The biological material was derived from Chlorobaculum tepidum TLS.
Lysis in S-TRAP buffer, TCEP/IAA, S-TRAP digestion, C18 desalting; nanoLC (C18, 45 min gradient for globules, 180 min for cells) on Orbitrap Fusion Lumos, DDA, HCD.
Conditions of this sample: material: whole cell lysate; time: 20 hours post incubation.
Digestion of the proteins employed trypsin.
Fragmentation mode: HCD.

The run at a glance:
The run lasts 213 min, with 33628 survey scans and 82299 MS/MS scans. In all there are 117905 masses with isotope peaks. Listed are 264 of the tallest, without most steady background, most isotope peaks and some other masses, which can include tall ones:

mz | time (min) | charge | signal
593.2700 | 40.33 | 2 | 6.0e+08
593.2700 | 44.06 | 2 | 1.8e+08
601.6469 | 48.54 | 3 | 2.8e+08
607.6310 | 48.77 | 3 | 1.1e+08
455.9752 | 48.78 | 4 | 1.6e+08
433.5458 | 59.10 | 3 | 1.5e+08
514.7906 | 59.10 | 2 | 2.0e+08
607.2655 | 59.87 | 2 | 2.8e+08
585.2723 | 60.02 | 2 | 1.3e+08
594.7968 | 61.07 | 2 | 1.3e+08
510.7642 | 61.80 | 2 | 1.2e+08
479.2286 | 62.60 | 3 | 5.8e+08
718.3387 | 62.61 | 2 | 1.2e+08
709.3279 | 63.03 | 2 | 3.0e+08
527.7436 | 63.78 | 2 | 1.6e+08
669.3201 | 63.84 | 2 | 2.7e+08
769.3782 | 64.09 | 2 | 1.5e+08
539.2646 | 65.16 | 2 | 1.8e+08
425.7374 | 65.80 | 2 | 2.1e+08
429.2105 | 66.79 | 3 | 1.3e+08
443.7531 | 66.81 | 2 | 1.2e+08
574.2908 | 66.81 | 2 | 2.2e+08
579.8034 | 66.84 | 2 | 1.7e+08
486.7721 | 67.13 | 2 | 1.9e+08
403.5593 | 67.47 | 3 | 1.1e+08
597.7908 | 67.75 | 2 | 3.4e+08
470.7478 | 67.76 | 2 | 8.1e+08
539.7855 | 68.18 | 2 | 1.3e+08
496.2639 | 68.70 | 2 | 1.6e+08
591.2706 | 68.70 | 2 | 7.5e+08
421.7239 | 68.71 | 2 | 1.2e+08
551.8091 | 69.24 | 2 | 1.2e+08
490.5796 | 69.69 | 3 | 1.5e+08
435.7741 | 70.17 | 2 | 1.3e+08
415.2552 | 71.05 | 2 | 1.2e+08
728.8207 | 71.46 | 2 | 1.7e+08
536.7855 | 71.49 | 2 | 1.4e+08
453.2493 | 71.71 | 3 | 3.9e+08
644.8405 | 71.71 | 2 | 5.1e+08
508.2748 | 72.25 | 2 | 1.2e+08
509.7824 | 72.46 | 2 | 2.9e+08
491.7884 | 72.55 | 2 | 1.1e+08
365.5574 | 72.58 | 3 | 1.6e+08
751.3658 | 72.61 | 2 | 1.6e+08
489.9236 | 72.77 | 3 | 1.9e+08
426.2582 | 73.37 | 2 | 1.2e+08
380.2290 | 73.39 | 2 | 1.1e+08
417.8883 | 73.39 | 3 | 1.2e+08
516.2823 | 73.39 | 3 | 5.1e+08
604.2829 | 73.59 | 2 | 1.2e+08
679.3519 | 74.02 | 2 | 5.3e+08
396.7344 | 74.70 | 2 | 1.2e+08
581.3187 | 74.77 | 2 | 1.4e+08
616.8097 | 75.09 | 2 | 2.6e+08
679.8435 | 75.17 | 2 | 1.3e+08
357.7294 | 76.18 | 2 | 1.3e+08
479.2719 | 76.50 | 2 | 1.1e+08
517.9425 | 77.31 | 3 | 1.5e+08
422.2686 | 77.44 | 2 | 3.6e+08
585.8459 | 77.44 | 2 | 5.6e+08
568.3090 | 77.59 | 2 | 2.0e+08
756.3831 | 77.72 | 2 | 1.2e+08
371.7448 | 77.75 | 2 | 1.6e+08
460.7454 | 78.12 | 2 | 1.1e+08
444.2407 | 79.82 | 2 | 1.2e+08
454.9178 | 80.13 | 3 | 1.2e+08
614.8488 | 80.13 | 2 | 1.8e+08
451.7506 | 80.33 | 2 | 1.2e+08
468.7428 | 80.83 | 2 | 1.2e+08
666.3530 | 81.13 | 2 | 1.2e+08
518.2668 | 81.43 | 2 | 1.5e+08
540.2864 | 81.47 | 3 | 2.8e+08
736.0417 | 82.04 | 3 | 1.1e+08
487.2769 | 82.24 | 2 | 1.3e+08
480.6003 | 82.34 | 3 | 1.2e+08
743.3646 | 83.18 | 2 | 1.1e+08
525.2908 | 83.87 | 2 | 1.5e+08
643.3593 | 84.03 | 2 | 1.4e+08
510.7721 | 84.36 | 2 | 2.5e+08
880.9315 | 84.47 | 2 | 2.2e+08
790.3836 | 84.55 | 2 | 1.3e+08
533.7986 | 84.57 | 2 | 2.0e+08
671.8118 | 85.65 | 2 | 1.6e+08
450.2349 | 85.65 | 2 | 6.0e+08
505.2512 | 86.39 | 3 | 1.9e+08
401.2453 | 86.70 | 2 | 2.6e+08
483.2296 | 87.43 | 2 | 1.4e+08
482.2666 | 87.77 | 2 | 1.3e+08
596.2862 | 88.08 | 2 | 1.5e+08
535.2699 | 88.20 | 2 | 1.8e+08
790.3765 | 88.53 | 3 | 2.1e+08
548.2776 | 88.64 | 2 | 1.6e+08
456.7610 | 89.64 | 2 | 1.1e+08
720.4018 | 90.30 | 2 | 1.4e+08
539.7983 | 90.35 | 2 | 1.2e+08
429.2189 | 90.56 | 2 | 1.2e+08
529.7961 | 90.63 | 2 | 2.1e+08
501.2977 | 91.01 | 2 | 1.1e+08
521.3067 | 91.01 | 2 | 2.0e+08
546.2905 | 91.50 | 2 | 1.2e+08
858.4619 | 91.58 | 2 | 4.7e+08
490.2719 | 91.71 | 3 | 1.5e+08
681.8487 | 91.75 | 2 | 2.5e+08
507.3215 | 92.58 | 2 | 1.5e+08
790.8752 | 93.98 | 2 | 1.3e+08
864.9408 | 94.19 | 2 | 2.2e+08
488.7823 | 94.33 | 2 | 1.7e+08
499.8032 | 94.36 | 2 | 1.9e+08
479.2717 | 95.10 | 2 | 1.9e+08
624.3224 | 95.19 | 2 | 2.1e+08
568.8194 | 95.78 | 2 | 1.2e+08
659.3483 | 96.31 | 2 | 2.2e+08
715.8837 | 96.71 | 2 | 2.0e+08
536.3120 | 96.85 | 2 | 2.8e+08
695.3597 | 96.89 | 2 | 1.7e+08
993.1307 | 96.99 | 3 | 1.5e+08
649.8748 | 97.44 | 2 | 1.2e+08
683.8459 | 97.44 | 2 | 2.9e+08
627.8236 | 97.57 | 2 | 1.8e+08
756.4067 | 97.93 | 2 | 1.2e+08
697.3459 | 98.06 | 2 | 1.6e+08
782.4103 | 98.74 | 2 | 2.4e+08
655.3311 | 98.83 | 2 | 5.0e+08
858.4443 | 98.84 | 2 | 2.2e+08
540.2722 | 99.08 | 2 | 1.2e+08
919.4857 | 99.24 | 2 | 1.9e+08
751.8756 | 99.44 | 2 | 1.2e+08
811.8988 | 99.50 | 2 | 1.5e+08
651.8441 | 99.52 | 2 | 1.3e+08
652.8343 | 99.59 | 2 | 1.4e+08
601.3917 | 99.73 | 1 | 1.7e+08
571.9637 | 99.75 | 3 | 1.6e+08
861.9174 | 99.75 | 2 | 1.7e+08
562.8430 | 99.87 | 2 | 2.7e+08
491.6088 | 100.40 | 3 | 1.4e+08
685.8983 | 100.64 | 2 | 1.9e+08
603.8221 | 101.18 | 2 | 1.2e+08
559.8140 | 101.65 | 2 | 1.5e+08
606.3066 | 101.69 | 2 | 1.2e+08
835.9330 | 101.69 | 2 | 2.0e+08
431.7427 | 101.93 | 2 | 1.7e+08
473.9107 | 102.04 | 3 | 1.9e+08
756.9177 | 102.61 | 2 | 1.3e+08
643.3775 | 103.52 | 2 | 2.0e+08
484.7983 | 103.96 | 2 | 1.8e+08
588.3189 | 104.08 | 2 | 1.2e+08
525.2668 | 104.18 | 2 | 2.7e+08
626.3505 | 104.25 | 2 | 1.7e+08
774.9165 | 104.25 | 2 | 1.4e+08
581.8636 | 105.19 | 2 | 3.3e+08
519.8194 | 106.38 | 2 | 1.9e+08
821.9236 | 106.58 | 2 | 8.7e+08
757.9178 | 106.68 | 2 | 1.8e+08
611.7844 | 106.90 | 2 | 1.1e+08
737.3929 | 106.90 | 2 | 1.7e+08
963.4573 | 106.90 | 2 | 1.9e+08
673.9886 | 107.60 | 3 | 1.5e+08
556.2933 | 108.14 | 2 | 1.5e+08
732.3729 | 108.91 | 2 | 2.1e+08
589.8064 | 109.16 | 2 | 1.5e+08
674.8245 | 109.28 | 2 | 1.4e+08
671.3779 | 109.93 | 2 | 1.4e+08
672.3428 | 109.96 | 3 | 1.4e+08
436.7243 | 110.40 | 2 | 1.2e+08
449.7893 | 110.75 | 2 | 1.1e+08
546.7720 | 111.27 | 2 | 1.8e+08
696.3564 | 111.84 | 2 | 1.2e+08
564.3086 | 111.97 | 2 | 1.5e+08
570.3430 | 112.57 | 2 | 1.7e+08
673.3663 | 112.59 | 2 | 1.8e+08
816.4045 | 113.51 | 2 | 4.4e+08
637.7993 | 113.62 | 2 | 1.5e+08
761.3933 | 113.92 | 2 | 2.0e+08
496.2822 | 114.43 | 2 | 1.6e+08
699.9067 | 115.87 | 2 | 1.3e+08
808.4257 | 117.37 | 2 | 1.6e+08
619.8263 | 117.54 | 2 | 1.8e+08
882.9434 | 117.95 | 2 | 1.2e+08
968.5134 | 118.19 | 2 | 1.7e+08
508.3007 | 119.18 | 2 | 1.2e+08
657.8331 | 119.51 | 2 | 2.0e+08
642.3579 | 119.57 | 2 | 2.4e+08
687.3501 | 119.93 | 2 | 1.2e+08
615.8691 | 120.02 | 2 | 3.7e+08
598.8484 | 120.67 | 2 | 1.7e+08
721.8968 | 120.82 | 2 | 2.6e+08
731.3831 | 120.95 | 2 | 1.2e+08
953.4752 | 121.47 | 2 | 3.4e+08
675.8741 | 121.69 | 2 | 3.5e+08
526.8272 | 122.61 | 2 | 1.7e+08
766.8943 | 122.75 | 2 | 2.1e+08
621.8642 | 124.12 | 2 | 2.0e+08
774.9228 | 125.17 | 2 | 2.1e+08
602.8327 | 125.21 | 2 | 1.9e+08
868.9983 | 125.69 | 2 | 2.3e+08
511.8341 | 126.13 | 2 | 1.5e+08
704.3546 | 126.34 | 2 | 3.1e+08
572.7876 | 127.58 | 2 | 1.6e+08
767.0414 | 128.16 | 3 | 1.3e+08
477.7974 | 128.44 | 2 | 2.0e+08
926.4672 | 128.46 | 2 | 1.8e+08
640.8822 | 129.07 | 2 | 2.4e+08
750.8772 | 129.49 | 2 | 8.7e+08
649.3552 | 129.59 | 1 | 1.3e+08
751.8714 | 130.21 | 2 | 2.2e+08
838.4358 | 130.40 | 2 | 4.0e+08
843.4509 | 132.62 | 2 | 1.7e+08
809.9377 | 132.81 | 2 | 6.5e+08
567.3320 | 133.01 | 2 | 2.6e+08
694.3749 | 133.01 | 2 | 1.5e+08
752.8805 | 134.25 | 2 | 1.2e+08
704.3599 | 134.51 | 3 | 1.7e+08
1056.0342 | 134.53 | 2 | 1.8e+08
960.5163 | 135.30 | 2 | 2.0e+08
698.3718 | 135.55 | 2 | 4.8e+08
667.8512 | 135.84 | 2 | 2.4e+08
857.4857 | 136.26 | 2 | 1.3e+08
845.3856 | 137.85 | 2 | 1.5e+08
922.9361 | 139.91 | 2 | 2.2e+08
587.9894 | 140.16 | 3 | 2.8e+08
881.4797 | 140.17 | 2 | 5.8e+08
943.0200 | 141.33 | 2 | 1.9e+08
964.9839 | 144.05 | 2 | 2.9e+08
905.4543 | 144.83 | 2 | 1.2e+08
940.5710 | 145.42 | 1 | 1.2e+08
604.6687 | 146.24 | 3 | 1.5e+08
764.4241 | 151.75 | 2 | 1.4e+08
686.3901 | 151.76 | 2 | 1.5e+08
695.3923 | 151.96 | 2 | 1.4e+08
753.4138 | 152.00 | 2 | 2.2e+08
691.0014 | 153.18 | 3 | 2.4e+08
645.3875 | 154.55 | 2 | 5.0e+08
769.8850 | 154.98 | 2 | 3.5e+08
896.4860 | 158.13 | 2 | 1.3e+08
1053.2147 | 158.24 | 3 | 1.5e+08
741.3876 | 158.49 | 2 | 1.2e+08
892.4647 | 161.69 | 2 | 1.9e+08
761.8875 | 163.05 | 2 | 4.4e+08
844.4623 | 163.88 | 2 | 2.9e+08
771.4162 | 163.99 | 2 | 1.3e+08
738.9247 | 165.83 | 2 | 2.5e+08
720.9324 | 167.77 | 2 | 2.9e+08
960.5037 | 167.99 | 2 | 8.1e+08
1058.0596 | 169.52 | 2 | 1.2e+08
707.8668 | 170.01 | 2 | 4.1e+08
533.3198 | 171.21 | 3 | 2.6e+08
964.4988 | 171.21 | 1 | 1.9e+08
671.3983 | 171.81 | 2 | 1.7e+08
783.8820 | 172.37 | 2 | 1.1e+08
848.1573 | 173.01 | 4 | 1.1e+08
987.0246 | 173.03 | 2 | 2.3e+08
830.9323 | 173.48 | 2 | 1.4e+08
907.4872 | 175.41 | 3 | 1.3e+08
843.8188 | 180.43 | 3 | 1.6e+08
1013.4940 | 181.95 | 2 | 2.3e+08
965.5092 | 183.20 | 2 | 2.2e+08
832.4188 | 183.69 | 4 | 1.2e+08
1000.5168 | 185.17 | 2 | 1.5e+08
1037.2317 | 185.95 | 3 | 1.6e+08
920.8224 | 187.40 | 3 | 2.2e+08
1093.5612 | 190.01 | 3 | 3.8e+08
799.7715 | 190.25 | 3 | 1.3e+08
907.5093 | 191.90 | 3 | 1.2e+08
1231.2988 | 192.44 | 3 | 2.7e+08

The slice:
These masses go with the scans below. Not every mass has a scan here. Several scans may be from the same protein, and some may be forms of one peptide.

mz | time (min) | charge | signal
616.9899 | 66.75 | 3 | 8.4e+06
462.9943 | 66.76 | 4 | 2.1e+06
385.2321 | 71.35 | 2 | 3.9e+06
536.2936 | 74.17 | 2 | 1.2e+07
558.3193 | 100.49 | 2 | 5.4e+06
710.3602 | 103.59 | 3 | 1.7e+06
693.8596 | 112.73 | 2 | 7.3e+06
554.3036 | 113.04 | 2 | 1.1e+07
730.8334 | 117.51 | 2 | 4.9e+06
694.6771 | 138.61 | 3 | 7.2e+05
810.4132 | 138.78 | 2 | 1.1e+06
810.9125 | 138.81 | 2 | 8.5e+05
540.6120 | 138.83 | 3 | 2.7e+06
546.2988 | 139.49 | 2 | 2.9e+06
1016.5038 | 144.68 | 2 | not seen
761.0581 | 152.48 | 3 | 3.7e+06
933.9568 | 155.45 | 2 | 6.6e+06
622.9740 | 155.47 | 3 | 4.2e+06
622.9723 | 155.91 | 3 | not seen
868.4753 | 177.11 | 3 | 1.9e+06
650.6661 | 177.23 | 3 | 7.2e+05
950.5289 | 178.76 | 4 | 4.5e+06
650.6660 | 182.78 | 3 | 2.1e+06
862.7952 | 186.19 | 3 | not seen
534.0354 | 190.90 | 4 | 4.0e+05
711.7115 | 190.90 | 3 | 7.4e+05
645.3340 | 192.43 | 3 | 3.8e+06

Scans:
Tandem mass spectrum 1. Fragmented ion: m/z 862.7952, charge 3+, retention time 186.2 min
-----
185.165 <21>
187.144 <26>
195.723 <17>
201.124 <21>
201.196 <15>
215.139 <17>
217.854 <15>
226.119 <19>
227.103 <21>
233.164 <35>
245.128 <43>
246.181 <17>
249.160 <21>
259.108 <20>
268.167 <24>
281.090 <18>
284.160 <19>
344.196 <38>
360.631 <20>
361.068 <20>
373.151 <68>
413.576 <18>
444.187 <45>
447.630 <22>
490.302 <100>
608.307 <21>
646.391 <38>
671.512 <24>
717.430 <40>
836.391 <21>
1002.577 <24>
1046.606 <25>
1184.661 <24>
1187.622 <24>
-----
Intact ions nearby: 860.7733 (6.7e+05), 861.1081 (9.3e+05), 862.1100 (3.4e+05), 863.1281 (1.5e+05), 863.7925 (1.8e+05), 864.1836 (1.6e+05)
Assignments: 246.181 y(2) | 259.108 b(2) | 344.196 internal VPF | 373.151 b(3) | 444.187 b(4) | 490.302 y(4) | 646.391 y(6) | 717.430 y(7)
Interpretation: (-17.03)-QFNAIFRPLITDNGDALAGVPFVK (prob. 0.90)

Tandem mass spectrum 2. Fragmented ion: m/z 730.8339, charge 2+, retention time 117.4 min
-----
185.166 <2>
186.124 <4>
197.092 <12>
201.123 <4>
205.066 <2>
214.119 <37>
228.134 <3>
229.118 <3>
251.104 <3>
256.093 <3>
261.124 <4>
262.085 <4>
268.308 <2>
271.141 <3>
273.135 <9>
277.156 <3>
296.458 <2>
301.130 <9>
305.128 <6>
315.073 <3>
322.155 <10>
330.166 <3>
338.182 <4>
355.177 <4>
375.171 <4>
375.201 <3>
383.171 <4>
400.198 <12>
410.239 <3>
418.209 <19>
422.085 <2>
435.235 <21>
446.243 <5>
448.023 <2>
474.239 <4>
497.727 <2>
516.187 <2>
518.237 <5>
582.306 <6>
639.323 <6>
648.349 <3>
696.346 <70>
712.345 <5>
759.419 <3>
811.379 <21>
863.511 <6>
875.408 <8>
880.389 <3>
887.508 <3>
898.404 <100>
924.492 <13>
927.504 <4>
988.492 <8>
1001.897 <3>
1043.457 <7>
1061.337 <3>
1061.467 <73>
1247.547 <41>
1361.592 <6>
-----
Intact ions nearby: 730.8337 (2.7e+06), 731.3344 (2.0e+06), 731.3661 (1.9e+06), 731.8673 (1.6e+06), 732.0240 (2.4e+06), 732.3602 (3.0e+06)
Assignments: 186.124 a(2) | 197.092 b(2)-17 | 214.119 b(2) | 251.104 internal YS | 261.124 internal PY | 273.135 internal NW-28 | 301.130 internal NW | 338.182 y(2) | 383.171 b(3)-17 | 400.198 b(3) | 418.209 y(3)-17 | 435.235 y(3) | 582.306 y(4) | 639.323 y(5) | 696.346 y(6) | 811.379 y(7) | 880.389 y(8)-18 | 898.404 y(8) | 1043.457 y(9)-18 | 1061.467 y(9) | 1247.547 y(10) | 1361.592 y(11)
Interpretation: VNWYSDGGFPYR (prob. 0.99)
Probable second peptide in the scan: LGGM(+15.99)VLYGIM(+15.99)GYR (2+), giving 228.134 b(3) | 375.171 b(4) | 474.239 b(5) | 712.345 y(6) | 875.408 y(7) | 988.492 y(8)

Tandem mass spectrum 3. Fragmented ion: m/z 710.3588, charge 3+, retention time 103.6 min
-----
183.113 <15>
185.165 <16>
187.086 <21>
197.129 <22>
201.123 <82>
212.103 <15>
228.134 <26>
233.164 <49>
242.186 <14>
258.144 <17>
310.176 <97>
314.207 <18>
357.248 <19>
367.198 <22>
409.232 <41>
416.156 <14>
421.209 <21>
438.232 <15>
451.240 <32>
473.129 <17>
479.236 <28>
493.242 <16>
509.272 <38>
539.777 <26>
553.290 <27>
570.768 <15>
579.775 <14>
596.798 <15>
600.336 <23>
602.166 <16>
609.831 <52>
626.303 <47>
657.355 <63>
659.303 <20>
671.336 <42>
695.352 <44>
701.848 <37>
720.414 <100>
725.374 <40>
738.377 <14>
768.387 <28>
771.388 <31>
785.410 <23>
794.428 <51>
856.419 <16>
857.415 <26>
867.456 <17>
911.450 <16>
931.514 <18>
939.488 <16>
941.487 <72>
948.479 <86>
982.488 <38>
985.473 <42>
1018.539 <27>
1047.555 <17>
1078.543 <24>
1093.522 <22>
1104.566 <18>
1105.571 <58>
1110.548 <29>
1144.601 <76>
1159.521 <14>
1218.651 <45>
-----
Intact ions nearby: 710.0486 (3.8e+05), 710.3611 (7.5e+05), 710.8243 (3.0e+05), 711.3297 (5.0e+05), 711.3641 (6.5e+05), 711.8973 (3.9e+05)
Assignments: 242.186 b(2) | 258.144 y(2)-18 | 416.156 internal N(+0.98)GGW | 493.242 b(9)^2+ | 600.336 y(5) | 657.355 y(6) | 671.336 b(7) | 768.387 y(7)-17 | 785.410 y(7) | 857.415 b(8) | 948.479 y(8) | 985.473 b(9) | 1047.555 y(9) | 1144.601 y(10)
Interpretation: KIAEN(+0.98)GGWQPVYQGPNIEK (prob. 0.85)

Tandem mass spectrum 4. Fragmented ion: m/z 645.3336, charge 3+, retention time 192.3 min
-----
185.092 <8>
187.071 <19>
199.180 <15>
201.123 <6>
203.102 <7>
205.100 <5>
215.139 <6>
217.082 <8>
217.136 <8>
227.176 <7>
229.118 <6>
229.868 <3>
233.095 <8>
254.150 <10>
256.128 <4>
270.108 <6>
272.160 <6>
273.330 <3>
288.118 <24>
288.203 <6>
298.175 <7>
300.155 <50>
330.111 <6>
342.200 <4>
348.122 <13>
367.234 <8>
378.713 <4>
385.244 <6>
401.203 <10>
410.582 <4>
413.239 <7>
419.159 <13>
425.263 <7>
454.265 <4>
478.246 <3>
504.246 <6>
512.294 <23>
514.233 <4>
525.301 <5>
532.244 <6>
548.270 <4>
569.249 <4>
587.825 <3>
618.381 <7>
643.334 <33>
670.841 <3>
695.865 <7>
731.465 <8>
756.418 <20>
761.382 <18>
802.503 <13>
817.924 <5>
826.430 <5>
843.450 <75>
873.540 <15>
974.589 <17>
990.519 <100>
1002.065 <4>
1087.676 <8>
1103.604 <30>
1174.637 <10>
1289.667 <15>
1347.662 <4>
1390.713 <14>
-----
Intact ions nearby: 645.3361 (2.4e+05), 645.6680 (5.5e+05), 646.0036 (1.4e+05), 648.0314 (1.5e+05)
Assignments: 187.071 b(2) | 199.180 internal LL-28 | 201.123 internal SL | 205.100 internal MT-28 | 217.082 internal TD | 227.176 internal LL | 229.118 internal DL | 233.095 internal MT | 270.108 internal TDA-18 | 272.160 a(3) | 288.118 internal TDA | 288.203 y(2) | 300.155 b(3) | 330.111 internal MTD-18 | 342.200 internal DLL | 348.122 internal MTD | 378.713 y(6)^2+ | 385.244 a(4) | 401.203 internal TDAL | 413.239 b(4) | 419.159 internal MTDA | 425.263 y(3) | 512.294 y(4) | 587.825 y(10)^2+ | 643.334 y(5) | 695.865 y(12)^2+ | 756.418 y(6) | 761.382 y(13)^2+ | 817.924 y(14)^2+ | 826.430 y(7)-17 | 843.450 y(7) | 990.519 y(8) | 1103.604 y(9) | 1174.637 y(10) | 1289.667 y(11) | 1390.713 y(12)
Interpretation: ADLLMTDALFSLMSHLR (prob. 0.99)
Probable second peptide in the scan: TTLTAAITSVLAK (2+), giving 203.102 b(2) | 618.381 y(6) | 731.465 y(7) | 802.503 y(8) | 873.540 y(9) | 974.589 y(10) | 1087.676 y(11)

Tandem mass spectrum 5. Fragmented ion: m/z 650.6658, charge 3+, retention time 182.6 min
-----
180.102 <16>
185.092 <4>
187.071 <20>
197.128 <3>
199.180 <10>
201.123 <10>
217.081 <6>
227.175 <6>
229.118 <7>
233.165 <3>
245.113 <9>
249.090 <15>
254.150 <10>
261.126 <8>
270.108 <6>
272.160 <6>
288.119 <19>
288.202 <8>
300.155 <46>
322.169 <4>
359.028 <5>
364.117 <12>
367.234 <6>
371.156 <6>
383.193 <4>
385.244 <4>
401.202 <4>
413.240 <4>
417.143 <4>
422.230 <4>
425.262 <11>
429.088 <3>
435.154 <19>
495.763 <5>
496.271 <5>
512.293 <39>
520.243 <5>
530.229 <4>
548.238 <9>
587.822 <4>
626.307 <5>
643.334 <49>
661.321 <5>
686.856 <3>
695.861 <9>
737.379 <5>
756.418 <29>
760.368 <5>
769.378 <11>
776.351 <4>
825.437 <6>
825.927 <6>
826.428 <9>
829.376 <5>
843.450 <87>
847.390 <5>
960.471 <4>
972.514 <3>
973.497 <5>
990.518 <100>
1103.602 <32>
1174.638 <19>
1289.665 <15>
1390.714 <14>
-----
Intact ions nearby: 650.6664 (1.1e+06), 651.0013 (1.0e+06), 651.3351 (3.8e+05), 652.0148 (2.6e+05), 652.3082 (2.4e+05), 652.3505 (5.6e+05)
Compared with scan 4, this peptide measures about 16.00 Da heavier. Shared peaks include that scan's y(7), y(8), y(9), y(10), y(10)^2+, y(11), y(12) and y(12)^2+. Shifted by that mass, divided by the ion's charge: scan 4's y(13)^2+ to 769.378, y(14)^2+ to 825.927.
Assignments: 187.071 b(2) | 199.180 internal LL-28 | 201.123 internal SL | 217.081 internal TD | 227.175 internal LL | 229.118 internal DL | 249.090 internal M(+15.99)T | 261.126 internal LM(+15.99) | 270.108 internal TDA-18 | 272.160 a(3) | 288.119 internal TDA | 288.202 y(2) | 300.155 b(3) | 322.169 y(5)^2+ | 364.117 internal M(+15.99)TD | 385.244 a(4) | 401.202 internal TDAL | 413.240 b(4) | 422.230 y(7)^2+ | 425.262 y(3) | 435.154 internal M(+15.99)TDA | 495.763 y(8)^2+ | 512.293 y(4) | 587.822 y(10)^2+ | 626.307 y(5)-17 | 643.334 y(5) | 661.321 b(6) | 686.856 y(12)-18^2+ | 695.861 y(12)^2+ | 737.379 y(13)-64^2+ | 756.418 y(6) | 760.368 y(13)-18^2+ | 769.378 y(13)^2+ | 776.351 b(7) | 825.437 y(7)-18 | 825.927 y(14)^2+ | 826.428 y(7)-17 | 829.376 b(8)-18 | 843.450 y(7) | 847.390 b(8) | 960.471 b(9) | 972.514 y(8)-18 | 973.497 y(8)-17 | 990.518 y(8) | 1103.602 y(9) | 1174.638 y(10) | 1289.665 y(11) | 1390.714 y(12)
Interpretation: ADLLM(+15.99)TDALFSLMSHLR (prob. 0.99)

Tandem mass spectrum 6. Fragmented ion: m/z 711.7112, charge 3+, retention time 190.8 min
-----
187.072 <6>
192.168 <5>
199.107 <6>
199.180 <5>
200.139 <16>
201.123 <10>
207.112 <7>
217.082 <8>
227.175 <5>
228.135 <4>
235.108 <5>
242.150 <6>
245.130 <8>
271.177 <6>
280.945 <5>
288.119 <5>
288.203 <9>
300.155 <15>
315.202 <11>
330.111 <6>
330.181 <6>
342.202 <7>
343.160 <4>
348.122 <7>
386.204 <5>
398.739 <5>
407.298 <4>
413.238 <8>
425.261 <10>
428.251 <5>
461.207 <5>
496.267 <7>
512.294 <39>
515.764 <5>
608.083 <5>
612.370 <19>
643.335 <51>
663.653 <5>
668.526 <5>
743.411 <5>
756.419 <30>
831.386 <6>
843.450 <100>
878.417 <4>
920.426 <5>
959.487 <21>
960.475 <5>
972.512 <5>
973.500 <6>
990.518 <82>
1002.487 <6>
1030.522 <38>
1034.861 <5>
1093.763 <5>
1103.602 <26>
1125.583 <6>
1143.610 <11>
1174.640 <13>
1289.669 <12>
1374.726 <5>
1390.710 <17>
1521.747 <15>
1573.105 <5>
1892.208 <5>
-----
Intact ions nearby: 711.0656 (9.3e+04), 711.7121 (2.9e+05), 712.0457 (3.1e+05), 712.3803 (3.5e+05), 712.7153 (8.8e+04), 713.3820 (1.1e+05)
Relative to scan 4, this peptide measures about 199.13 Da heavier. The peaks in common include scan 4's y(5), y(6), y(7), y(8), y(9), y(10), y(11) and y(12). Moved by the same mass: scan 4's b(2) to 386.204 (b(4) here), b(4) to 612.370 (b(6) here).
Assignments: 187.072 internal AD | 199.180 internal LL-28 | 200.139 b(2) | 201.123 internal SL | 207.112 internal FS-28 | 217.082 internal TD | 227.175 internal LL | 235.108 internal FS | 245.130 internal LM | 271.177 b(3) | 288.119 internal TDA | 288.203 y(2) | 300.155 internal ADL | 330.111 internal MTD-18 | 342.202 internal DLL | 348.122 internal MTD | 386.204 b(4) | 413.238 internal ADLL | 425.261 y(3) | 428.251 internal KADL | 461.207 internal LMTD | 512.294 y(4) | 515.764 b(10)^2+ | 612.370 b(6) | 643.335 y(5) | 743.411 b(7) | 756.419 y(6) | 843.450 y(7) | 959.487 b(9) | 972.512 y(8)-18 | 973.500 y(8)-17 | 990.518 y(8) | 1030.522 b(10) | 1103.602 y(9) | 1143.610 b(11) | 1174.640 y(10) | 1289.669 y(11) | 1390.710 y(12) | 1521.747 y(13)
Interpretation: AKADLLMTDALFSLMSHLR (prob. 0.99)

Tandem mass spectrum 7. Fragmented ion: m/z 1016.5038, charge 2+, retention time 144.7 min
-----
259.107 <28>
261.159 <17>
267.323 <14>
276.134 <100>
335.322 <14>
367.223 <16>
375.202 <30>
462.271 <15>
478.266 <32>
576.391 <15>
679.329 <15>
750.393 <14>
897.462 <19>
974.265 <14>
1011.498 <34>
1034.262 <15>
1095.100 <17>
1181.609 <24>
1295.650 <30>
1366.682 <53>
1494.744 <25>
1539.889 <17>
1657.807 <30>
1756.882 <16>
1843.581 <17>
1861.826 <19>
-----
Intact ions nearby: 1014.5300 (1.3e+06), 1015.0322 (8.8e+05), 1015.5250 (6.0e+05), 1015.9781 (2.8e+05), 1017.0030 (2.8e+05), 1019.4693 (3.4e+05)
Assignments: 259.107 b(2)-17 | 261.159 internal FI | 276.134 b(2) | 375.202 b(3) | 750.393 y(7) | 897.462 y(8) | 1011.498 y(9) | 1181.609 y(11) | 1295.650 y(12) | 1366.682 y(13) | 1494.744 y(14) | 1657.807 y(15) | 1756.882 y(16)
Interpretation: FQVYQANGINFINGGSFR (prob. 0.99)

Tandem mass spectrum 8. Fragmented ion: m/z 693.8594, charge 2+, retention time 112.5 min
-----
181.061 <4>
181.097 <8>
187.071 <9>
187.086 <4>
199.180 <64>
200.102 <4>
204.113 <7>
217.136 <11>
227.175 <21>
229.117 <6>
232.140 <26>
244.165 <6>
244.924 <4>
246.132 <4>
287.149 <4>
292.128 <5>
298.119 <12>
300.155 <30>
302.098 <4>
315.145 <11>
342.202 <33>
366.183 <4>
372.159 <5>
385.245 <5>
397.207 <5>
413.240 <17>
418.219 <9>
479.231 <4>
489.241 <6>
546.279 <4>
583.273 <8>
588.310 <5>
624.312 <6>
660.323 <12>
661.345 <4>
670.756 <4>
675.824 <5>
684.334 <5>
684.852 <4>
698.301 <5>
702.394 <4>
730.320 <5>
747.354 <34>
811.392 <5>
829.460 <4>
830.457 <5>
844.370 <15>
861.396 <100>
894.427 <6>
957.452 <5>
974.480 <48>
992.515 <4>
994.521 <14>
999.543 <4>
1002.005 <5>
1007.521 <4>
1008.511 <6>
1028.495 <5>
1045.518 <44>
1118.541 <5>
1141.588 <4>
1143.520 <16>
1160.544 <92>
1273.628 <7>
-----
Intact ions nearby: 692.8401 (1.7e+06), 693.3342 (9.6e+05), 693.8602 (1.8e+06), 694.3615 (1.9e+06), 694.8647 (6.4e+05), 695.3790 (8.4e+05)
Assignments: 187.071 internal DA | 199.180 a(2) | 227.175 b(2) | 229.117 internal LD | 232.140 y(2) | 287.149 internal QW-28 | 300.155 internal LDA | 315.145 internal QW | 342.202 b(3) | 385.245 a(4) | 413.240 b(4) | 418.219 y(3) | 479.231 y(8)-17^2+ | 546.279 y(4) | 660.323 y(5) | 684.852 precursor-18^2+ | 730.320 y(6)-17 | 747.354 y(6) | 844.370 y(7)-17 | 861.396 y(7) | 957.452 y(8)-17 | 974.480 y(8) | 1028.495 y(9)-17 | 1045.518 y(9) | 1143.520 y(10)-17 | 1160.544 y(10) | 1273.628 y(11)
Interpretation: LLDALNSNQWGR (prob. 0.99)

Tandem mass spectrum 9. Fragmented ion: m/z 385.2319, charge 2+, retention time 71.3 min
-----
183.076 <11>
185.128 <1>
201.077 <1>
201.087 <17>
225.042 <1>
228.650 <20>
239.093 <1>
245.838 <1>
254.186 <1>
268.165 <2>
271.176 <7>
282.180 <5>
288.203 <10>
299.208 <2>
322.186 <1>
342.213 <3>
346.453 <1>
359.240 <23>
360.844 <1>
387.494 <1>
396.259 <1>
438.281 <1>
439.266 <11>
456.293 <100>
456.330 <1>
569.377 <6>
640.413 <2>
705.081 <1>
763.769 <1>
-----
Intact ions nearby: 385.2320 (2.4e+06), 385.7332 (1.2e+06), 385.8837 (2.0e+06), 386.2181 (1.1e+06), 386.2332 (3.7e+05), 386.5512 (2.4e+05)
Assignments: 183.076 b(2)-18 | 185.128 internal AI | 201.087 b(2) | 228.650 y(4)^2+ | 271.176 y(2)-17 | 282.180 internal AIP | 288.203 y(2) | 342.213 y(3)-17 | 359.240 y(3) | 438.281 y(4)-18 | 439.266 y(4)-17 | 456.293 y(4) | 569.377 y(5) | 640.413 y(6)
Interpretation: EAIPAIR (prob. 0.99)

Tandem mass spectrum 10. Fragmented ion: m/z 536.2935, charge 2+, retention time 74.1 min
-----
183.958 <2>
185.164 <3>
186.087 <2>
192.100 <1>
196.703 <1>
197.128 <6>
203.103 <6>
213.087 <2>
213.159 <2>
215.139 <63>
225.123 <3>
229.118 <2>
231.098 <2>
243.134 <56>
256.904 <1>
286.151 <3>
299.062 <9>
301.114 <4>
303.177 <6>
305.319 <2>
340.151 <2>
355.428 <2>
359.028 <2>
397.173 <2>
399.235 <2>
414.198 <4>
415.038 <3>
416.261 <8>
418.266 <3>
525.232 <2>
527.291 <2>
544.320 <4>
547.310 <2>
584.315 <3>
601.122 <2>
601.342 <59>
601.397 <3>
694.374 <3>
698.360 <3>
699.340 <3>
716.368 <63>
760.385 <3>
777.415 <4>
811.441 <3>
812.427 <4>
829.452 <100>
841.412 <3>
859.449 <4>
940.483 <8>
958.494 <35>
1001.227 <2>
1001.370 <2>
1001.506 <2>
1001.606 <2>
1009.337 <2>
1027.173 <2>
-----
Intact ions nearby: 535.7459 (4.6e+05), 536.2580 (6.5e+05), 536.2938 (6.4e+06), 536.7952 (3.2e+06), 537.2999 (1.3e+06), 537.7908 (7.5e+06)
Assignments: 186.087 internal GQ | 215.139 a(2) | 225.123 b(2)-18 | 229.118 internal ID | 243.134 b(2) | 286.151 y(2)-17 | 301.114 internal DGQ | 303.177 y(2) | 399.235 y(3)-17 | 414.198 internal IDGQ | 416.261 y(3) | 527.291 precursor-18^2+ | 544.320 y(4) | 584.315 y(5)-17 | 601.342 y(5) | 698.360 y(6)-18 | 699.340 y(6)-17 | 716.368 y(6) | 811.441 y(7)-18 | 812.427 y(7)-17 | 829.452 y(7) | 940.483 y(8)-18 | 958.494 y(8)
Interpretation: IEIDGQLQR (prob. 0.99)

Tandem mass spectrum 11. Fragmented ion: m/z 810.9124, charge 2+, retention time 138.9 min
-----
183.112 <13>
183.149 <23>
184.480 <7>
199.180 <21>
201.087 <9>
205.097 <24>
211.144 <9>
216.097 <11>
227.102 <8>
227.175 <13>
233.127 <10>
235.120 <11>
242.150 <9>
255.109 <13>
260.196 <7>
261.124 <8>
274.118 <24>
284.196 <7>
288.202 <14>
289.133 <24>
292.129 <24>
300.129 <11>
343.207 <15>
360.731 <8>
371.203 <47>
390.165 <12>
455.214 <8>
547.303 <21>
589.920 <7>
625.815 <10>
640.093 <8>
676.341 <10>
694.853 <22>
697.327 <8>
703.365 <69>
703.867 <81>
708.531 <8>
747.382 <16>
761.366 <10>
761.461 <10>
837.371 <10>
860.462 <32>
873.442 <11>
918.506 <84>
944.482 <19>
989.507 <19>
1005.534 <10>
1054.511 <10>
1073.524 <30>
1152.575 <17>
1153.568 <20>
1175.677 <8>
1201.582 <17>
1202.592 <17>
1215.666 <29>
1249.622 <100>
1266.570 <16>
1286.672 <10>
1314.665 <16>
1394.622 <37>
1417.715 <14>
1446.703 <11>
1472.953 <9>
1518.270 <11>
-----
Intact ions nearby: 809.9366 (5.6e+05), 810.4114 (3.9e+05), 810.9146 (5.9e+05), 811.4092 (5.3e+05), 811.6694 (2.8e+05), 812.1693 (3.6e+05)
Assignments: 289.133 y(2)-17 | 343.207 a(3) | 371.203 b(3) | 390.165 internal PYE | 547.303 y(4) | 676.341 y(5) | 694.853 y(11)-17^2+ | 703.365 y(11)^2+ | 703.867 y(11)^2+ M+1 | 747.382 y(6) | 860.462 y(7) | 873.442 b(7) | 944.482 b(8) | 989.507 y(8) | 1073.524 b(9) | 1152.575 y(9) | 1201.582 b(10) | 1202.592 b(10) M+1 | 1249.622 y(10) | 1286.672 a(11) | 1314.665 b(11)
Interpretation: VDRPYELAEQLMR with an M+1 precursor (prob. 0.99)

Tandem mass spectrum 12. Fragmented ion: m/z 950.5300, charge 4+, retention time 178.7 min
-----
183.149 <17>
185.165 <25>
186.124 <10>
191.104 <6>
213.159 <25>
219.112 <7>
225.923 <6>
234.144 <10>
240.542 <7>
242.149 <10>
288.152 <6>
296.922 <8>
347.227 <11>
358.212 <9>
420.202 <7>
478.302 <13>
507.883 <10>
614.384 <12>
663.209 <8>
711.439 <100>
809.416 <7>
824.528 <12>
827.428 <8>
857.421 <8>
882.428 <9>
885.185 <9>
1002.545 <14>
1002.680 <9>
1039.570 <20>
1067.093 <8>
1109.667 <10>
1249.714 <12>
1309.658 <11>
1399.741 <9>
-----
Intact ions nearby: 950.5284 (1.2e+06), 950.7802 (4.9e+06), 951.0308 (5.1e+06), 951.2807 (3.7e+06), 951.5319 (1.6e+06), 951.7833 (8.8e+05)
Assignments: 185.165 a(2) | 186.124 internal GK | 213.159 b(2) | 219.112 internal FA | 234.144 y(2) | 242.149 internal QI | 288.152 internal SVT | 347.227 y(3) | 358.212 internal PIF | 478.302 internal PPGIL | 614.384 y(6) | 711.439 y(7) | 824.528 y(8) | 1039.570 b(10) | 1067.093 y(19)^2+ | 1109.667 y(10) | 1249.714 b(12)
Interpretation: VIVGKPDTQTPIFAAQIQSVTFNPHWVIPPGILSK (prob. 0.90)

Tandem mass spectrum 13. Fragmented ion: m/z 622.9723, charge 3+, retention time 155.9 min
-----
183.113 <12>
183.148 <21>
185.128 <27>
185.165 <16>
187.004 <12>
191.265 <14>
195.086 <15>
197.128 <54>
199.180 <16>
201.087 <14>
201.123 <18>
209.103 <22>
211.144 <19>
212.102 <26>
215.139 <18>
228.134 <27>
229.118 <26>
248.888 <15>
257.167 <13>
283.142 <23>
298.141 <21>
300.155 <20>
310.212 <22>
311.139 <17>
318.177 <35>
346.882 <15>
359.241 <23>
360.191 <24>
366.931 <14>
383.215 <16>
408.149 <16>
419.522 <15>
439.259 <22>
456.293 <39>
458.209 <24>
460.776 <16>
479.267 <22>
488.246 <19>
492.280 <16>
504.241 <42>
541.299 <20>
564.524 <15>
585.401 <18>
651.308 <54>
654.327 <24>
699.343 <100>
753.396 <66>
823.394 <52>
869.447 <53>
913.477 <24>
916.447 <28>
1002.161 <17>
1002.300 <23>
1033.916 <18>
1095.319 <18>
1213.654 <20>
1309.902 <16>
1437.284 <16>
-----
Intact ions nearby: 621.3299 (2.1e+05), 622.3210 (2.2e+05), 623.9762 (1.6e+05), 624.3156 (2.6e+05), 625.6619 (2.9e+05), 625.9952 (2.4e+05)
Assignments: 197.128 b(2) | 318.177 y(3) | 360.191 internal PVY | 458.209 internal YFF | 504.241 y(5) | 651.308 y(6) | 654.327 internal PVYFF | 753.396 b(6) | 823.394 y(8)
Interpretation: VPVYFFYQTAFADGNK (prob. 0.90)

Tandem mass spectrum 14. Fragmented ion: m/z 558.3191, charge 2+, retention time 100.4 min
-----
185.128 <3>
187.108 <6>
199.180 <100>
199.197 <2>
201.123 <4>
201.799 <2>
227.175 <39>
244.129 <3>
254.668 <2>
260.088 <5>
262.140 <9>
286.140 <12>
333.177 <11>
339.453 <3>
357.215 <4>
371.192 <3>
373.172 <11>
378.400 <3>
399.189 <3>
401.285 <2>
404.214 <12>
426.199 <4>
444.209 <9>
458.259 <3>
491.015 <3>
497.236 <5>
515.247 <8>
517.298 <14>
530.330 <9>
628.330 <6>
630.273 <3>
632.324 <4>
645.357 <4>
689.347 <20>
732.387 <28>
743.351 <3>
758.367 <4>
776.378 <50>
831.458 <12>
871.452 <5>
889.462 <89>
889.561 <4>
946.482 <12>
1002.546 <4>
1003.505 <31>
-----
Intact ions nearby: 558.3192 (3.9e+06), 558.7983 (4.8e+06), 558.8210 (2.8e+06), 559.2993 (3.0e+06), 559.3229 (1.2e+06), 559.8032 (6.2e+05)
Assignments: 185.128 internal LA | 199.180 a(2) | 201.123 internal LS | 227.175 b(2) | 244.129 y(2)-18 | 260.088 internal SGD | 262.140 y(2) | 333.177 y(3) | 371.192 internal DLAA | 373.172 internal LSGD | 404.214 y(4) | 517.298 y(5) | 632.324 y(6) | 689.347 y(7) | 758.367 y(8)-18 | 776.378 y(8) | 871.452 y(9)-18 | 889.462 y(9) | 1002.546 y(10)
Interpretation: LILSGDLAADK (prob. 0.99)
Probable second peptide in the scan: IGDVSDELLR (2+), giving 286.140 b(3) | 401.285 y(3) | 530.330 y(4) | 645.357 y(5) | 732.387 y(6) | 831.458 y(7) | 946.482 y(8) | 1003.505 y(9)

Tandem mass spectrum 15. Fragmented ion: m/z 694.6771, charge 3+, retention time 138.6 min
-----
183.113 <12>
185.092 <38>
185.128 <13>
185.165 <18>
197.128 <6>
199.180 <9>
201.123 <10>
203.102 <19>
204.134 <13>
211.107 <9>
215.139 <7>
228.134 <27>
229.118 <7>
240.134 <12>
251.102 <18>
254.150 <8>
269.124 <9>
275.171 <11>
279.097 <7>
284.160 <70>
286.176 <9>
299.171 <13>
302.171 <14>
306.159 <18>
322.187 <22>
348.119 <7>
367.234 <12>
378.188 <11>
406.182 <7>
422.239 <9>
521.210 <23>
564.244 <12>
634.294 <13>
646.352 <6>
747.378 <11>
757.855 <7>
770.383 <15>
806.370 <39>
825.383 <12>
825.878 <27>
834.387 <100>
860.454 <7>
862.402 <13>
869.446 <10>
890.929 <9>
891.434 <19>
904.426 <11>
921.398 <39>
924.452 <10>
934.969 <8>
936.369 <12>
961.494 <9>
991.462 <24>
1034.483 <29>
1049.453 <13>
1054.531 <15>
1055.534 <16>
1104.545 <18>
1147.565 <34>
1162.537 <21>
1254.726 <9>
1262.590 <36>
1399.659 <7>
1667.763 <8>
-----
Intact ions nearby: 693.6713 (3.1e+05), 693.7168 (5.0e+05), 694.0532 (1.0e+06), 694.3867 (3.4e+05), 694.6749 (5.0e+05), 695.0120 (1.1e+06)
Assignments: 183.113 internal TV-18 | 185.092 b(2)-18 | 201.123 internal TV | 203.102 b(2) | 229.118 internal DL | 269.124 internal PGN | 284.160 b(3)-18 | 302.171 b(3) | 306.159 y(2) | 367.234 internal VIPG | 406.182 internal PGNH | 521.210 internal PGNHD | 564.244 y(4) | 634.294 internal PGNHDL | 806.370 y(6) | 825.383 y(14)-18^2+ | 825.878 y(14)-17^2+ | 834.387 y(14)^2+ | 890.929 y(15)^2+ | 891.434 y(15)^2+ M+1 | 921.398 y(7) | 1034.483 y(8) | 1147.565 y(9) | 1262.590 y(10) | 1399.659 y(11) | 1667.763 y(14)
Interpretation: TTVIPGNHDLIDLEEEMR (prob. 0.99)
Probable second peptide in the scan: TAILSGGFTYFGR (2+), giving 286.176 b(3) | 904.426 y(8) | 991.462 y(9) | 1104.545 y(10)

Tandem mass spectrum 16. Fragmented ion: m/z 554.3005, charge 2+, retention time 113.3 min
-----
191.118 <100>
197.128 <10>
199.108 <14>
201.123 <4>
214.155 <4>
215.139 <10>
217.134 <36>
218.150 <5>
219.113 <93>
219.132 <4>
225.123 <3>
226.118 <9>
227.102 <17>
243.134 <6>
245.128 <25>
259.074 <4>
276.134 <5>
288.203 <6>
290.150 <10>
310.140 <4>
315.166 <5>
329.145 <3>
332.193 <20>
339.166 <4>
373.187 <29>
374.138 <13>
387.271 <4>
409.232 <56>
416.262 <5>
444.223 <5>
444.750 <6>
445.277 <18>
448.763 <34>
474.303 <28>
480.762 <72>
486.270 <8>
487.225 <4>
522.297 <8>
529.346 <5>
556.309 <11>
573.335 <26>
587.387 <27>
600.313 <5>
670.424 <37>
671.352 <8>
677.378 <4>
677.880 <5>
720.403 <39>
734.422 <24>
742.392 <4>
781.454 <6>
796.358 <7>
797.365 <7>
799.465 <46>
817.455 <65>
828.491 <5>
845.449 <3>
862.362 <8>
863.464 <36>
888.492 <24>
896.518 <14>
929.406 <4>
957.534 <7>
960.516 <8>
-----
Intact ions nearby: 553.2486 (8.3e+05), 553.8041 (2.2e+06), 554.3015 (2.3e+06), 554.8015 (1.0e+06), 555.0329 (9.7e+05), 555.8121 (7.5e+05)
Assignments: 217.134 a(2) | 245.128 b(2) | 288.203 y(2) | 374.138 internal PEM(+15.99) | 387.271 y(3) | 448.763 y(8)-64^2+ | 474.303 y(4) | 480.762 y(8)^2+ | 487.225 internal PEM(+15.99)I | 522.297 precursor-64^2+ | 587.387 y(5) | 670.424 y(6)-64 | 734.422 y(6) | 799.465 y(7)-64 | 845.449 y(7)-18 | 863.464 y(7) | 896.518 y(8)-64 | 960.516 y(8)
Interpretation: FPEM(+15.99)ISVLR (prob. 0.90)
Probable second peptide in the scan: AFAPFQINAK (2+), giving 218.150 y(2) | 219.113 b(2) | 290.150 b(3) | 332.193 y(3) | 445.277 y(4) | 573.335 y(5) | 720.403 y(6) | 817.455 y(7) | 888.492 y(8)

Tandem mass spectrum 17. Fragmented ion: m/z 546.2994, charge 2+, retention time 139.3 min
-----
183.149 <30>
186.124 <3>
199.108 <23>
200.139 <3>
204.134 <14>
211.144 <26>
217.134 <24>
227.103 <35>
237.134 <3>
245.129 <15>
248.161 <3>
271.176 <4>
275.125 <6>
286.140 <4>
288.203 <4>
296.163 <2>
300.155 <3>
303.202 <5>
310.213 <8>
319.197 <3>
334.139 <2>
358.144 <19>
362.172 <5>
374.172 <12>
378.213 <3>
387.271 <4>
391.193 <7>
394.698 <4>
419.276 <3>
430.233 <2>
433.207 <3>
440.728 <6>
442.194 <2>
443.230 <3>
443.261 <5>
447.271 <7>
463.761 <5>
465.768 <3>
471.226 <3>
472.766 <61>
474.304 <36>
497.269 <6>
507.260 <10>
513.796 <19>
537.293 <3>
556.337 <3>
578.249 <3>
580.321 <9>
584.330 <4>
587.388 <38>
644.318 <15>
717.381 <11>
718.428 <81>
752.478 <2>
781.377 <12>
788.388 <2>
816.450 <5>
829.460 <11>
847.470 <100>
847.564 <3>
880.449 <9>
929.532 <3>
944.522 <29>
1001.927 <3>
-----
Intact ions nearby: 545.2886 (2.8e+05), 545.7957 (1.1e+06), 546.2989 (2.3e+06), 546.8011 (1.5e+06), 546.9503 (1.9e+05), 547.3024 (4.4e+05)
Compared with scan 16, the neutral mass is about 16.00 Da lighter. Shared peaks include scan 16's b(2), y(2), y(3), y(4) and y(5). Shifted by that mass, divided by the ion's charge: that scan's y(6) to 718.428, y(7) to 847.470, y(8) to 944.522, y(8)^2+ to 472.766.
Assignments: 199.108 internal PE-28 | 217.134 a(2) | 227.103 internal PE | 245.129 b(2) | 271.176 y(2)-17 | 288.203 y(2) | 358.144 internal PEM | 374.172 b(3) | 387.271 y(3) | 463.761 y(8)-18^2+ | 471.226 internal PEMI | 472.766 y(8)^2+ | 474.304 y(4) | 537.293 precursor-18^2+ | 587.388 y(5) | 718.428 y(6) | 829.460 y(7)-18 | 847.470 y(7) | 944.522 y(8)
Interpretation: FPEMISVLR (prob. 0.99)

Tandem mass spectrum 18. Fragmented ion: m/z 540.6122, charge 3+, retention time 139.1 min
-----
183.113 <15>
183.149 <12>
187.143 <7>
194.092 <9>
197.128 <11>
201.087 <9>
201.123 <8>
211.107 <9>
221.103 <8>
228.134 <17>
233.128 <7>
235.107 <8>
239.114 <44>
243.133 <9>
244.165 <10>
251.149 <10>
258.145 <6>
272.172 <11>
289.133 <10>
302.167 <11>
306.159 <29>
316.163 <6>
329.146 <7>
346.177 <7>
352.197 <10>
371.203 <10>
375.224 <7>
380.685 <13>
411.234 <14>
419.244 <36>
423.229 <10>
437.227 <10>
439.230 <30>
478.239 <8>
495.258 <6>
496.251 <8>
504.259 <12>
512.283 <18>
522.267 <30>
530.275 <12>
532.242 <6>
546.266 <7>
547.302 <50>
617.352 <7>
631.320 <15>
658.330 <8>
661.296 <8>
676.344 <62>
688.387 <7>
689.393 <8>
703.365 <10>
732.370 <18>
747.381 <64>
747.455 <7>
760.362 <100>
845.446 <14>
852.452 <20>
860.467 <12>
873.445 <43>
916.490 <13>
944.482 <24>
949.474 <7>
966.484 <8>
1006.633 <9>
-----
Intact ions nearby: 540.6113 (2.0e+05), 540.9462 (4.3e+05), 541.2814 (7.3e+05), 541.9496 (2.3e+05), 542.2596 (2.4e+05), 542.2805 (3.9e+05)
Assignments: 201.087 internal AE | 243.133 internal EL | 289.133 y(2)-17 | 306.159 y(2) | 316.163 b(5)^2+ | 329.146 internal AEQ | 371.203 b(3) | 380.685 b(6)^2+ | 419.244 y(3) | 437.227 b(7)^2+ | 495.258 y(8)^2+ | 530.275 y(4)-17 | 546.266 internal RPYE | 547.302 y(4) | 631.320 b(5) | 658.330 y(5)-18 | 676.344 y(5) | 703.365 y(11)^2+ | 732.370 a(6) | 747.381 y(6) | 760.362 b(6) | 845.446 a(7) | 860.467 y(7) | 873.445 b(7) | 916.490 a(8) | 944.482 b(8)
Interpretation: VDRPYELAEQLMR (prob. 0.99)

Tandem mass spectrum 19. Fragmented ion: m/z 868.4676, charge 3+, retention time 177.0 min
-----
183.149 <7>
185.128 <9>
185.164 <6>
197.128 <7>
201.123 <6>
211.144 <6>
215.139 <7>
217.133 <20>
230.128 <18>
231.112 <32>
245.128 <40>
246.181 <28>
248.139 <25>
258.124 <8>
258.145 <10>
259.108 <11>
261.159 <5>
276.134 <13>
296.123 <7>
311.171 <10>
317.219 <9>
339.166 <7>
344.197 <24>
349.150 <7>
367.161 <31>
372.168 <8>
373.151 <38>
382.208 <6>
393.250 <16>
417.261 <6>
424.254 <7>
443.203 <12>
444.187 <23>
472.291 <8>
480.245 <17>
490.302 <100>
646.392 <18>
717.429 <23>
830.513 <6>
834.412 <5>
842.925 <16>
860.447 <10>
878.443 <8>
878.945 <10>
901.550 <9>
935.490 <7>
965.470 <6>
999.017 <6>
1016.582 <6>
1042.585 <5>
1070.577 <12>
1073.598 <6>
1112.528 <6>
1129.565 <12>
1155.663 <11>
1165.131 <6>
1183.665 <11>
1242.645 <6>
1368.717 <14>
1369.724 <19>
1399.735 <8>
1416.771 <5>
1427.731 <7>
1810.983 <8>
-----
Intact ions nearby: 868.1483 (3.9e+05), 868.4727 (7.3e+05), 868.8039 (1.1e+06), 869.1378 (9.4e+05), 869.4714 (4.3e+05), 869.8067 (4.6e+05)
Relative to scan 1, the neutral mass is about 17.02 Da heavier. Shared peaks include scan 1's y(2), y(4), y(6) and y(7).
Assignments: 183.149 internal PL-28 | 185.128 internal AI | 197.128 y(3)^2+ | 211.144 internal PL | 215.139 internal IT | 217.133 internal PF-28 | 245.128 internal PF | 246.181 y(2) | 248.139 a(2) | 258.124 b(2)-18 | 259.108 b(2)-17 | 261.159 internal IF | 276.134 b(2) | 344.197 internal VPF | 372.168 b(3)-18 | 373.151 b(3)-17 | 393.250 y(3) | 417.261 internal IFR | 443.203 b(4)-18 | 444.187 b(4)-17 | 472.291 y(4)-18 | 490.302 y(4) | 646.392 y(6) | 717.429 y(7) | 830.513 y(8) | 842.925 b(15)-18^2+ | 860.447 b(7)-17 | 878.443 b(16)-18^2+ | 878.945 b(16)-18^2+ M+1 | 901.550 y(9) | 999.017 b(19)-18^2+ | 1016.582 y(10) | 1070.577 b(9)-17 | 1073.598 y(11) | 1183.665 b(10)-17 | 1399.735 b(12)-17 | 1416.771 b(12)
Interpretation: QFNAIFRPLITDNGDALAGVPFVK (prob. 0.90)

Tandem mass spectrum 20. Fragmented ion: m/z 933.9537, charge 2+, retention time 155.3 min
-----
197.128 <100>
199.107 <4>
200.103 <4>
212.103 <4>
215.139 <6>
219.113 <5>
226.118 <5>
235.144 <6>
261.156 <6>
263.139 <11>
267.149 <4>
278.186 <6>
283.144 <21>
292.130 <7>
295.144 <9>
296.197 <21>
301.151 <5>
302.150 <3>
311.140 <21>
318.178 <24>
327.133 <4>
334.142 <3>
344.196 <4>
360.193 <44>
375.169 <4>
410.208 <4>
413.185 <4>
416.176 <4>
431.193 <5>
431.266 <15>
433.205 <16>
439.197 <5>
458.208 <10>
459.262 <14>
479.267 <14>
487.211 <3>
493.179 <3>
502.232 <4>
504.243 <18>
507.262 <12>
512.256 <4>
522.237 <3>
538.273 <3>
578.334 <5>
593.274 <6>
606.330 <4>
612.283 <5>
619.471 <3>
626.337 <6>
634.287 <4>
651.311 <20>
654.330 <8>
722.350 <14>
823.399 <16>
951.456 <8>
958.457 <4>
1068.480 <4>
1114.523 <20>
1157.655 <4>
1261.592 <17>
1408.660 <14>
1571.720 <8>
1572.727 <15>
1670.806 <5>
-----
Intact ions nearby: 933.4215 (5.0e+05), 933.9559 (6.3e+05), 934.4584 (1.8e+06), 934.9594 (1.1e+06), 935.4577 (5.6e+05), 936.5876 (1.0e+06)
Same neutral mass as scan 13, at another charge. Shared peaks include scan 13's b(2), y(3), y(5), y(6) and y(8).
Assignments: 197.128 b(2) | 219.113 internal AF | 235.144 internal VY-28 | 261.156 y(2) | 263.139 internal VY | 267.149 internal FF-28 | 278.186 b(3)-18 | 283.144 internal YF-28 | 292.130 internal YQ | 295.144 internal FF | 296.197 b(3) | 301.151 y(3)-17 | 311.140 internal YF | 318.178 y(3) | 334.142 internal FAD | 360.193 internal PVY | 410.208 internal VYF | 416.176 y(4)-17 | 431.266 a(4) | 433.205 y(4) | 439.197 internal FYQ | 458.208 internal YFF | 459.262 b(4) | 487.211 y(5)-17 | 504.243 y(5) | 507.262 internal PVYF | 578.334 a(5) | 606.330 b(5) | 634.287 y(6)-17 | 651.311 y(6) | 654.330 internal PVYFF | 722.350 y(7) | 823.399 y(8) | 951.456 y(9) | 1114.523 y(10) | 1261.592 y(11) | 1408.660 y(12) | 1571.720 y(13) | 1572.727 y(13) M+1
Interpretation: VPVYFFYQTAFADGNK (prob. 0.99)

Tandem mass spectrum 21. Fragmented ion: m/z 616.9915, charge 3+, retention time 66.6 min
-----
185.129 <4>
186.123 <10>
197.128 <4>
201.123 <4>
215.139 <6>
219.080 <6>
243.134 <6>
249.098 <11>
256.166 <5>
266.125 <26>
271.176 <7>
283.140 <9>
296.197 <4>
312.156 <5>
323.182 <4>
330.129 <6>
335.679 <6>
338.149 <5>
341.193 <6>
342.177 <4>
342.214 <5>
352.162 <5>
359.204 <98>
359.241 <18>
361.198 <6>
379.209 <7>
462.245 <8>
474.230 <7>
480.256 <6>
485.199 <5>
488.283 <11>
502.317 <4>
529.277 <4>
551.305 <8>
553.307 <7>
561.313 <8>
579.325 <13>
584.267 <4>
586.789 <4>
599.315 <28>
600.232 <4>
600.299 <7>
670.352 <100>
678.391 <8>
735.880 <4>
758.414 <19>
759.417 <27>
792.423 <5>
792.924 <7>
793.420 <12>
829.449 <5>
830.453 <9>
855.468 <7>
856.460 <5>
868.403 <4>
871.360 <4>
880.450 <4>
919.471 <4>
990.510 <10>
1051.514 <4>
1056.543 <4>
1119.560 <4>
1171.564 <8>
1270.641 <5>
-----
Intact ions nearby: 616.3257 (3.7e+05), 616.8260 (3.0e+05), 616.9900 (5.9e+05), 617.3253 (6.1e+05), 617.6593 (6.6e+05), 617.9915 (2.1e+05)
Assignments: 186.123 internal GK | 197.128 internal PV | 201.123 internal TV | 215.139 internal LT | 249.098 b(2)-17 | 266.125 b(2) | 312.156 internal PVD | 335.679 y(6)^2+ | 341.193 y(3)-18 | 342.177 y(3)-17 | 359.204 y(3) | 361.198 b(3)-18 | 379.209 b(3) | 462.245 b(4)-18 | 474.230 y(4) | 480.256 b(4) | 561.313 b(5)-18 | 579.325 b(5) | 670.352 y(6) | 678.391 b(6) | 735.880 y(14)^2+ | 792.423 y(15)^2+ | 792.924 y(15)^2+ M+1 | 793.420 b(7) | 855.468 y(8) | 856.460 y(16)^2+ | 880.450 b(8) | 1051.514 b(10) | 1056.543 y(10) | 1171.564 y(11) | 1270.641 y(12)
Interpretation: HQLTVVDSNGKPVDPSR (prob. 0.99)

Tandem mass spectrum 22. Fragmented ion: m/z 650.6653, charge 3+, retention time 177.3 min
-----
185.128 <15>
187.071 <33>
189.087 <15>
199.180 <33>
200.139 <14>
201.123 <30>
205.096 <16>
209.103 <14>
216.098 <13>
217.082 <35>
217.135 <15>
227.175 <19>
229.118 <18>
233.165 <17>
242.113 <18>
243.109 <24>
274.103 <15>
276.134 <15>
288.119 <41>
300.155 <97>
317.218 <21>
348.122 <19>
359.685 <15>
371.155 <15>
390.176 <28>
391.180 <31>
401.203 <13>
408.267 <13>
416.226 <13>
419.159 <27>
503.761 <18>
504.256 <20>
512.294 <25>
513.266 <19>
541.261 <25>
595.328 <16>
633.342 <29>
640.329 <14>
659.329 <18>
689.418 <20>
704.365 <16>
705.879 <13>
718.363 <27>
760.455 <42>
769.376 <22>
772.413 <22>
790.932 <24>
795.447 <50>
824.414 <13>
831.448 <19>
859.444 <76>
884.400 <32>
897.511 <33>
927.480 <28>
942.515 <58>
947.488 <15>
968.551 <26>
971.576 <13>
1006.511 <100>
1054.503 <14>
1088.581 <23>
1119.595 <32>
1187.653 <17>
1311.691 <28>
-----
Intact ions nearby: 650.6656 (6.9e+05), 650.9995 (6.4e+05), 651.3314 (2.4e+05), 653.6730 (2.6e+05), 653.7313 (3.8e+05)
The same precursor as scan 5, but 5 min earlier. A modification may sit on another residue here, which would move the fragments between the two sites. The peaks in common include scan 5's b(2), b(3), y(4) and y(13)^2+.
Assignments: 187.071 b(2) | 288.119 internal TDA | 300.155 b(3) | 348.122 internal MTD | 401.203 internal TDAL | 419.159 internal MTDA | 503.761 y(8)^2+ | 512.294 y(4) | 595.328 y(5)-64 | 659.329 y(5) | 769.376 y(13)^2+ | 772.413 y(6) | 795.447 y(7)-64 | 859.444 y(7) | 942.515 y(8)-64 | 1006.511 y(8) | 1119.595 y(9)
Interpretation: ADLLMTDALFSLM(+15.99)SHLR (prob. 0.99)

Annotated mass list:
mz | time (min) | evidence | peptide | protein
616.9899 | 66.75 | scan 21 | HQLTVVDSNGKPVDPSR | L,D-TPase catalytic domain-containing protein (Q8KBC7)
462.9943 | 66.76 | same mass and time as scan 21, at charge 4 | HQLTVVDSNGKPVDPSR | L,D-TPase catalytic domain-containing protein (Q8KBC7)
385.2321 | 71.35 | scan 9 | EAIPAIR | L,D-TPase catalytic domain-containing protein (Q8KBC7)
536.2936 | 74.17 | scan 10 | IEIDGQLQR | L,D-TPase catalytic domain-containing protein (Q8KBC7)
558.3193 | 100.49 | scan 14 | LILSGDLAADK | L,D-TPase catalytic domain-containing protein (Q8KBC7)
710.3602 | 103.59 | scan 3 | KIAEN(+0.98)GGWQPVYQGPNIEK | L,D-TPase catalytic domain-containing protein (Q8KBC7)
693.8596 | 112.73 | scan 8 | LLDALNSNQWGR | L,D-TPase catalytic domain-containing protein (Q8KBC7)
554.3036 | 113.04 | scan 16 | FPEM(+15.99)ISVLR | L,D-TPase catalytic domain-containing protein (Q8KBC7)
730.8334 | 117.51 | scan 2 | VNWYSDGGFPYR | L,D-TPase catalytic domain-containing protein (Q8KBC7)
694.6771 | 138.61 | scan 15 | TTVIPGNHDLIDLEEEMR | Calcineurin-like phosphoesterase domain-containing protein (Q8KC31)
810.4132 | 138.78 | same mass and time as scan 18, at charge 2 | VDRPYELAEQLMR | L,D-TPase catalytic domain-containing protein (Q8KBC7)
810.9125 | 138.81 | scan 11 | VDRPYELAEQLMR with an M+1 precursor | L,D-TPase catalytic domain-containing protein (Q8KBC7)
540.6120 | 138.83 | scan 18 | VDRPYELAEQLMR | L,D-TPase catalytic domain-containing protein (Q8KBC7)
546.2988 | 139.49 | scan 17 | FPEMISVLR | L,D-TPase catalytic domain-containing protein (Q8KBC7)
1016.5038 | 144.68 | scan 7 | FQVYQANGINFINGGSFR | Calcineurin-like phosphoesterase domain-containing protein (Q8KC31)
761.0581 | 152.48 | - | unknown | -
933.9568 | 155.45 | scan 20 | VPVYFFYQTAFADGNK | L,D-TPase catalytic domain-containing protein (Q8KBC7)
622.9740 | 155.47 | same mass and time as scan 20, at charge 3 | VPVYFFYQTAFADGNK | L,D-TPase catalytic domain-containing protein (Q8KBC7)
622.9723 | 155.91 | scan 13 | VPVYFFYQTAFADGNK | L,D-TPase catalytic domain-containing protein (Q8KBC7)
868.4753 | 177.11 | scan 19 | QFNAIFRPLITDNGDALAGVPFVK | Calcineurin-like phosphoesterase domain-containing protein (Q8KC31)
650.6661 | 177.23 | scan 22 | ADLLMTDALFSLM(+15.99)SHLR | L,D-TPase catalytic domain-containing protein (Q8KBC7)
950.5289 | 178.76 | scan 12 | VIVGKPDTQTPIFAAQIQSVTFNPHWVIPPGILSK | L,D-TPase catalytic domain-containing protein (Q8KBC7)
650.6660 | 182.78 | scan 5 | ADLLM(+15.99)TDALFSLMSHLR | L,D-TPase catalytic domain-containing protein (Q8KBC7)
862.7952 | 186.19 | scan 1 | (-17.03)-QFNAIFRPLITDNGDALAGVPFVK | Calcineurin-like phosphoesterase domain-containing protein (Q8KC31)
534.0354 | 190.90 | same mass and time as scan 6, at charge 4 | AKADLLMTDALFSLMSHLR | L,D-TPase catalytic domain-containing protein (Q8KBC7)
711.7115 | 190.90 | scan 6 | AKADLLMTDALFSLMSHLR | L,D-TPase catalytic domain-containing protein (Q8KBC7)
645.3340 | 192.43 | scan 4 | ADLLMTDALFSLMSHLR | L,D-TPase catalytic domain-containing protein (Q8KBC7)

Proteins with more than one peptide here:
- Scans 1, 7, 15 and 19: 3 peptides of Calcineurin-like phosphoesterase domain-containing protein (CT1595, Q8KC31). These scans cover residues 77-94, 116-139 and 247-264 of its 292 residues.
- Scans 2, 3, 4, 5, 6, 8, 9, 10, 11, 12, 13, 14, 16, 17, 18, 20, 21 and 22: 13 peptides of L,D-TPase catalytic domain-containing protein (CT1862, Q8KBC7). These scans cover residues 63-71, 128-146, 183-191, 209-227, 242-252, 357-398, 407-435, 484-496, 524-539 and 553-564 of its 571 residues.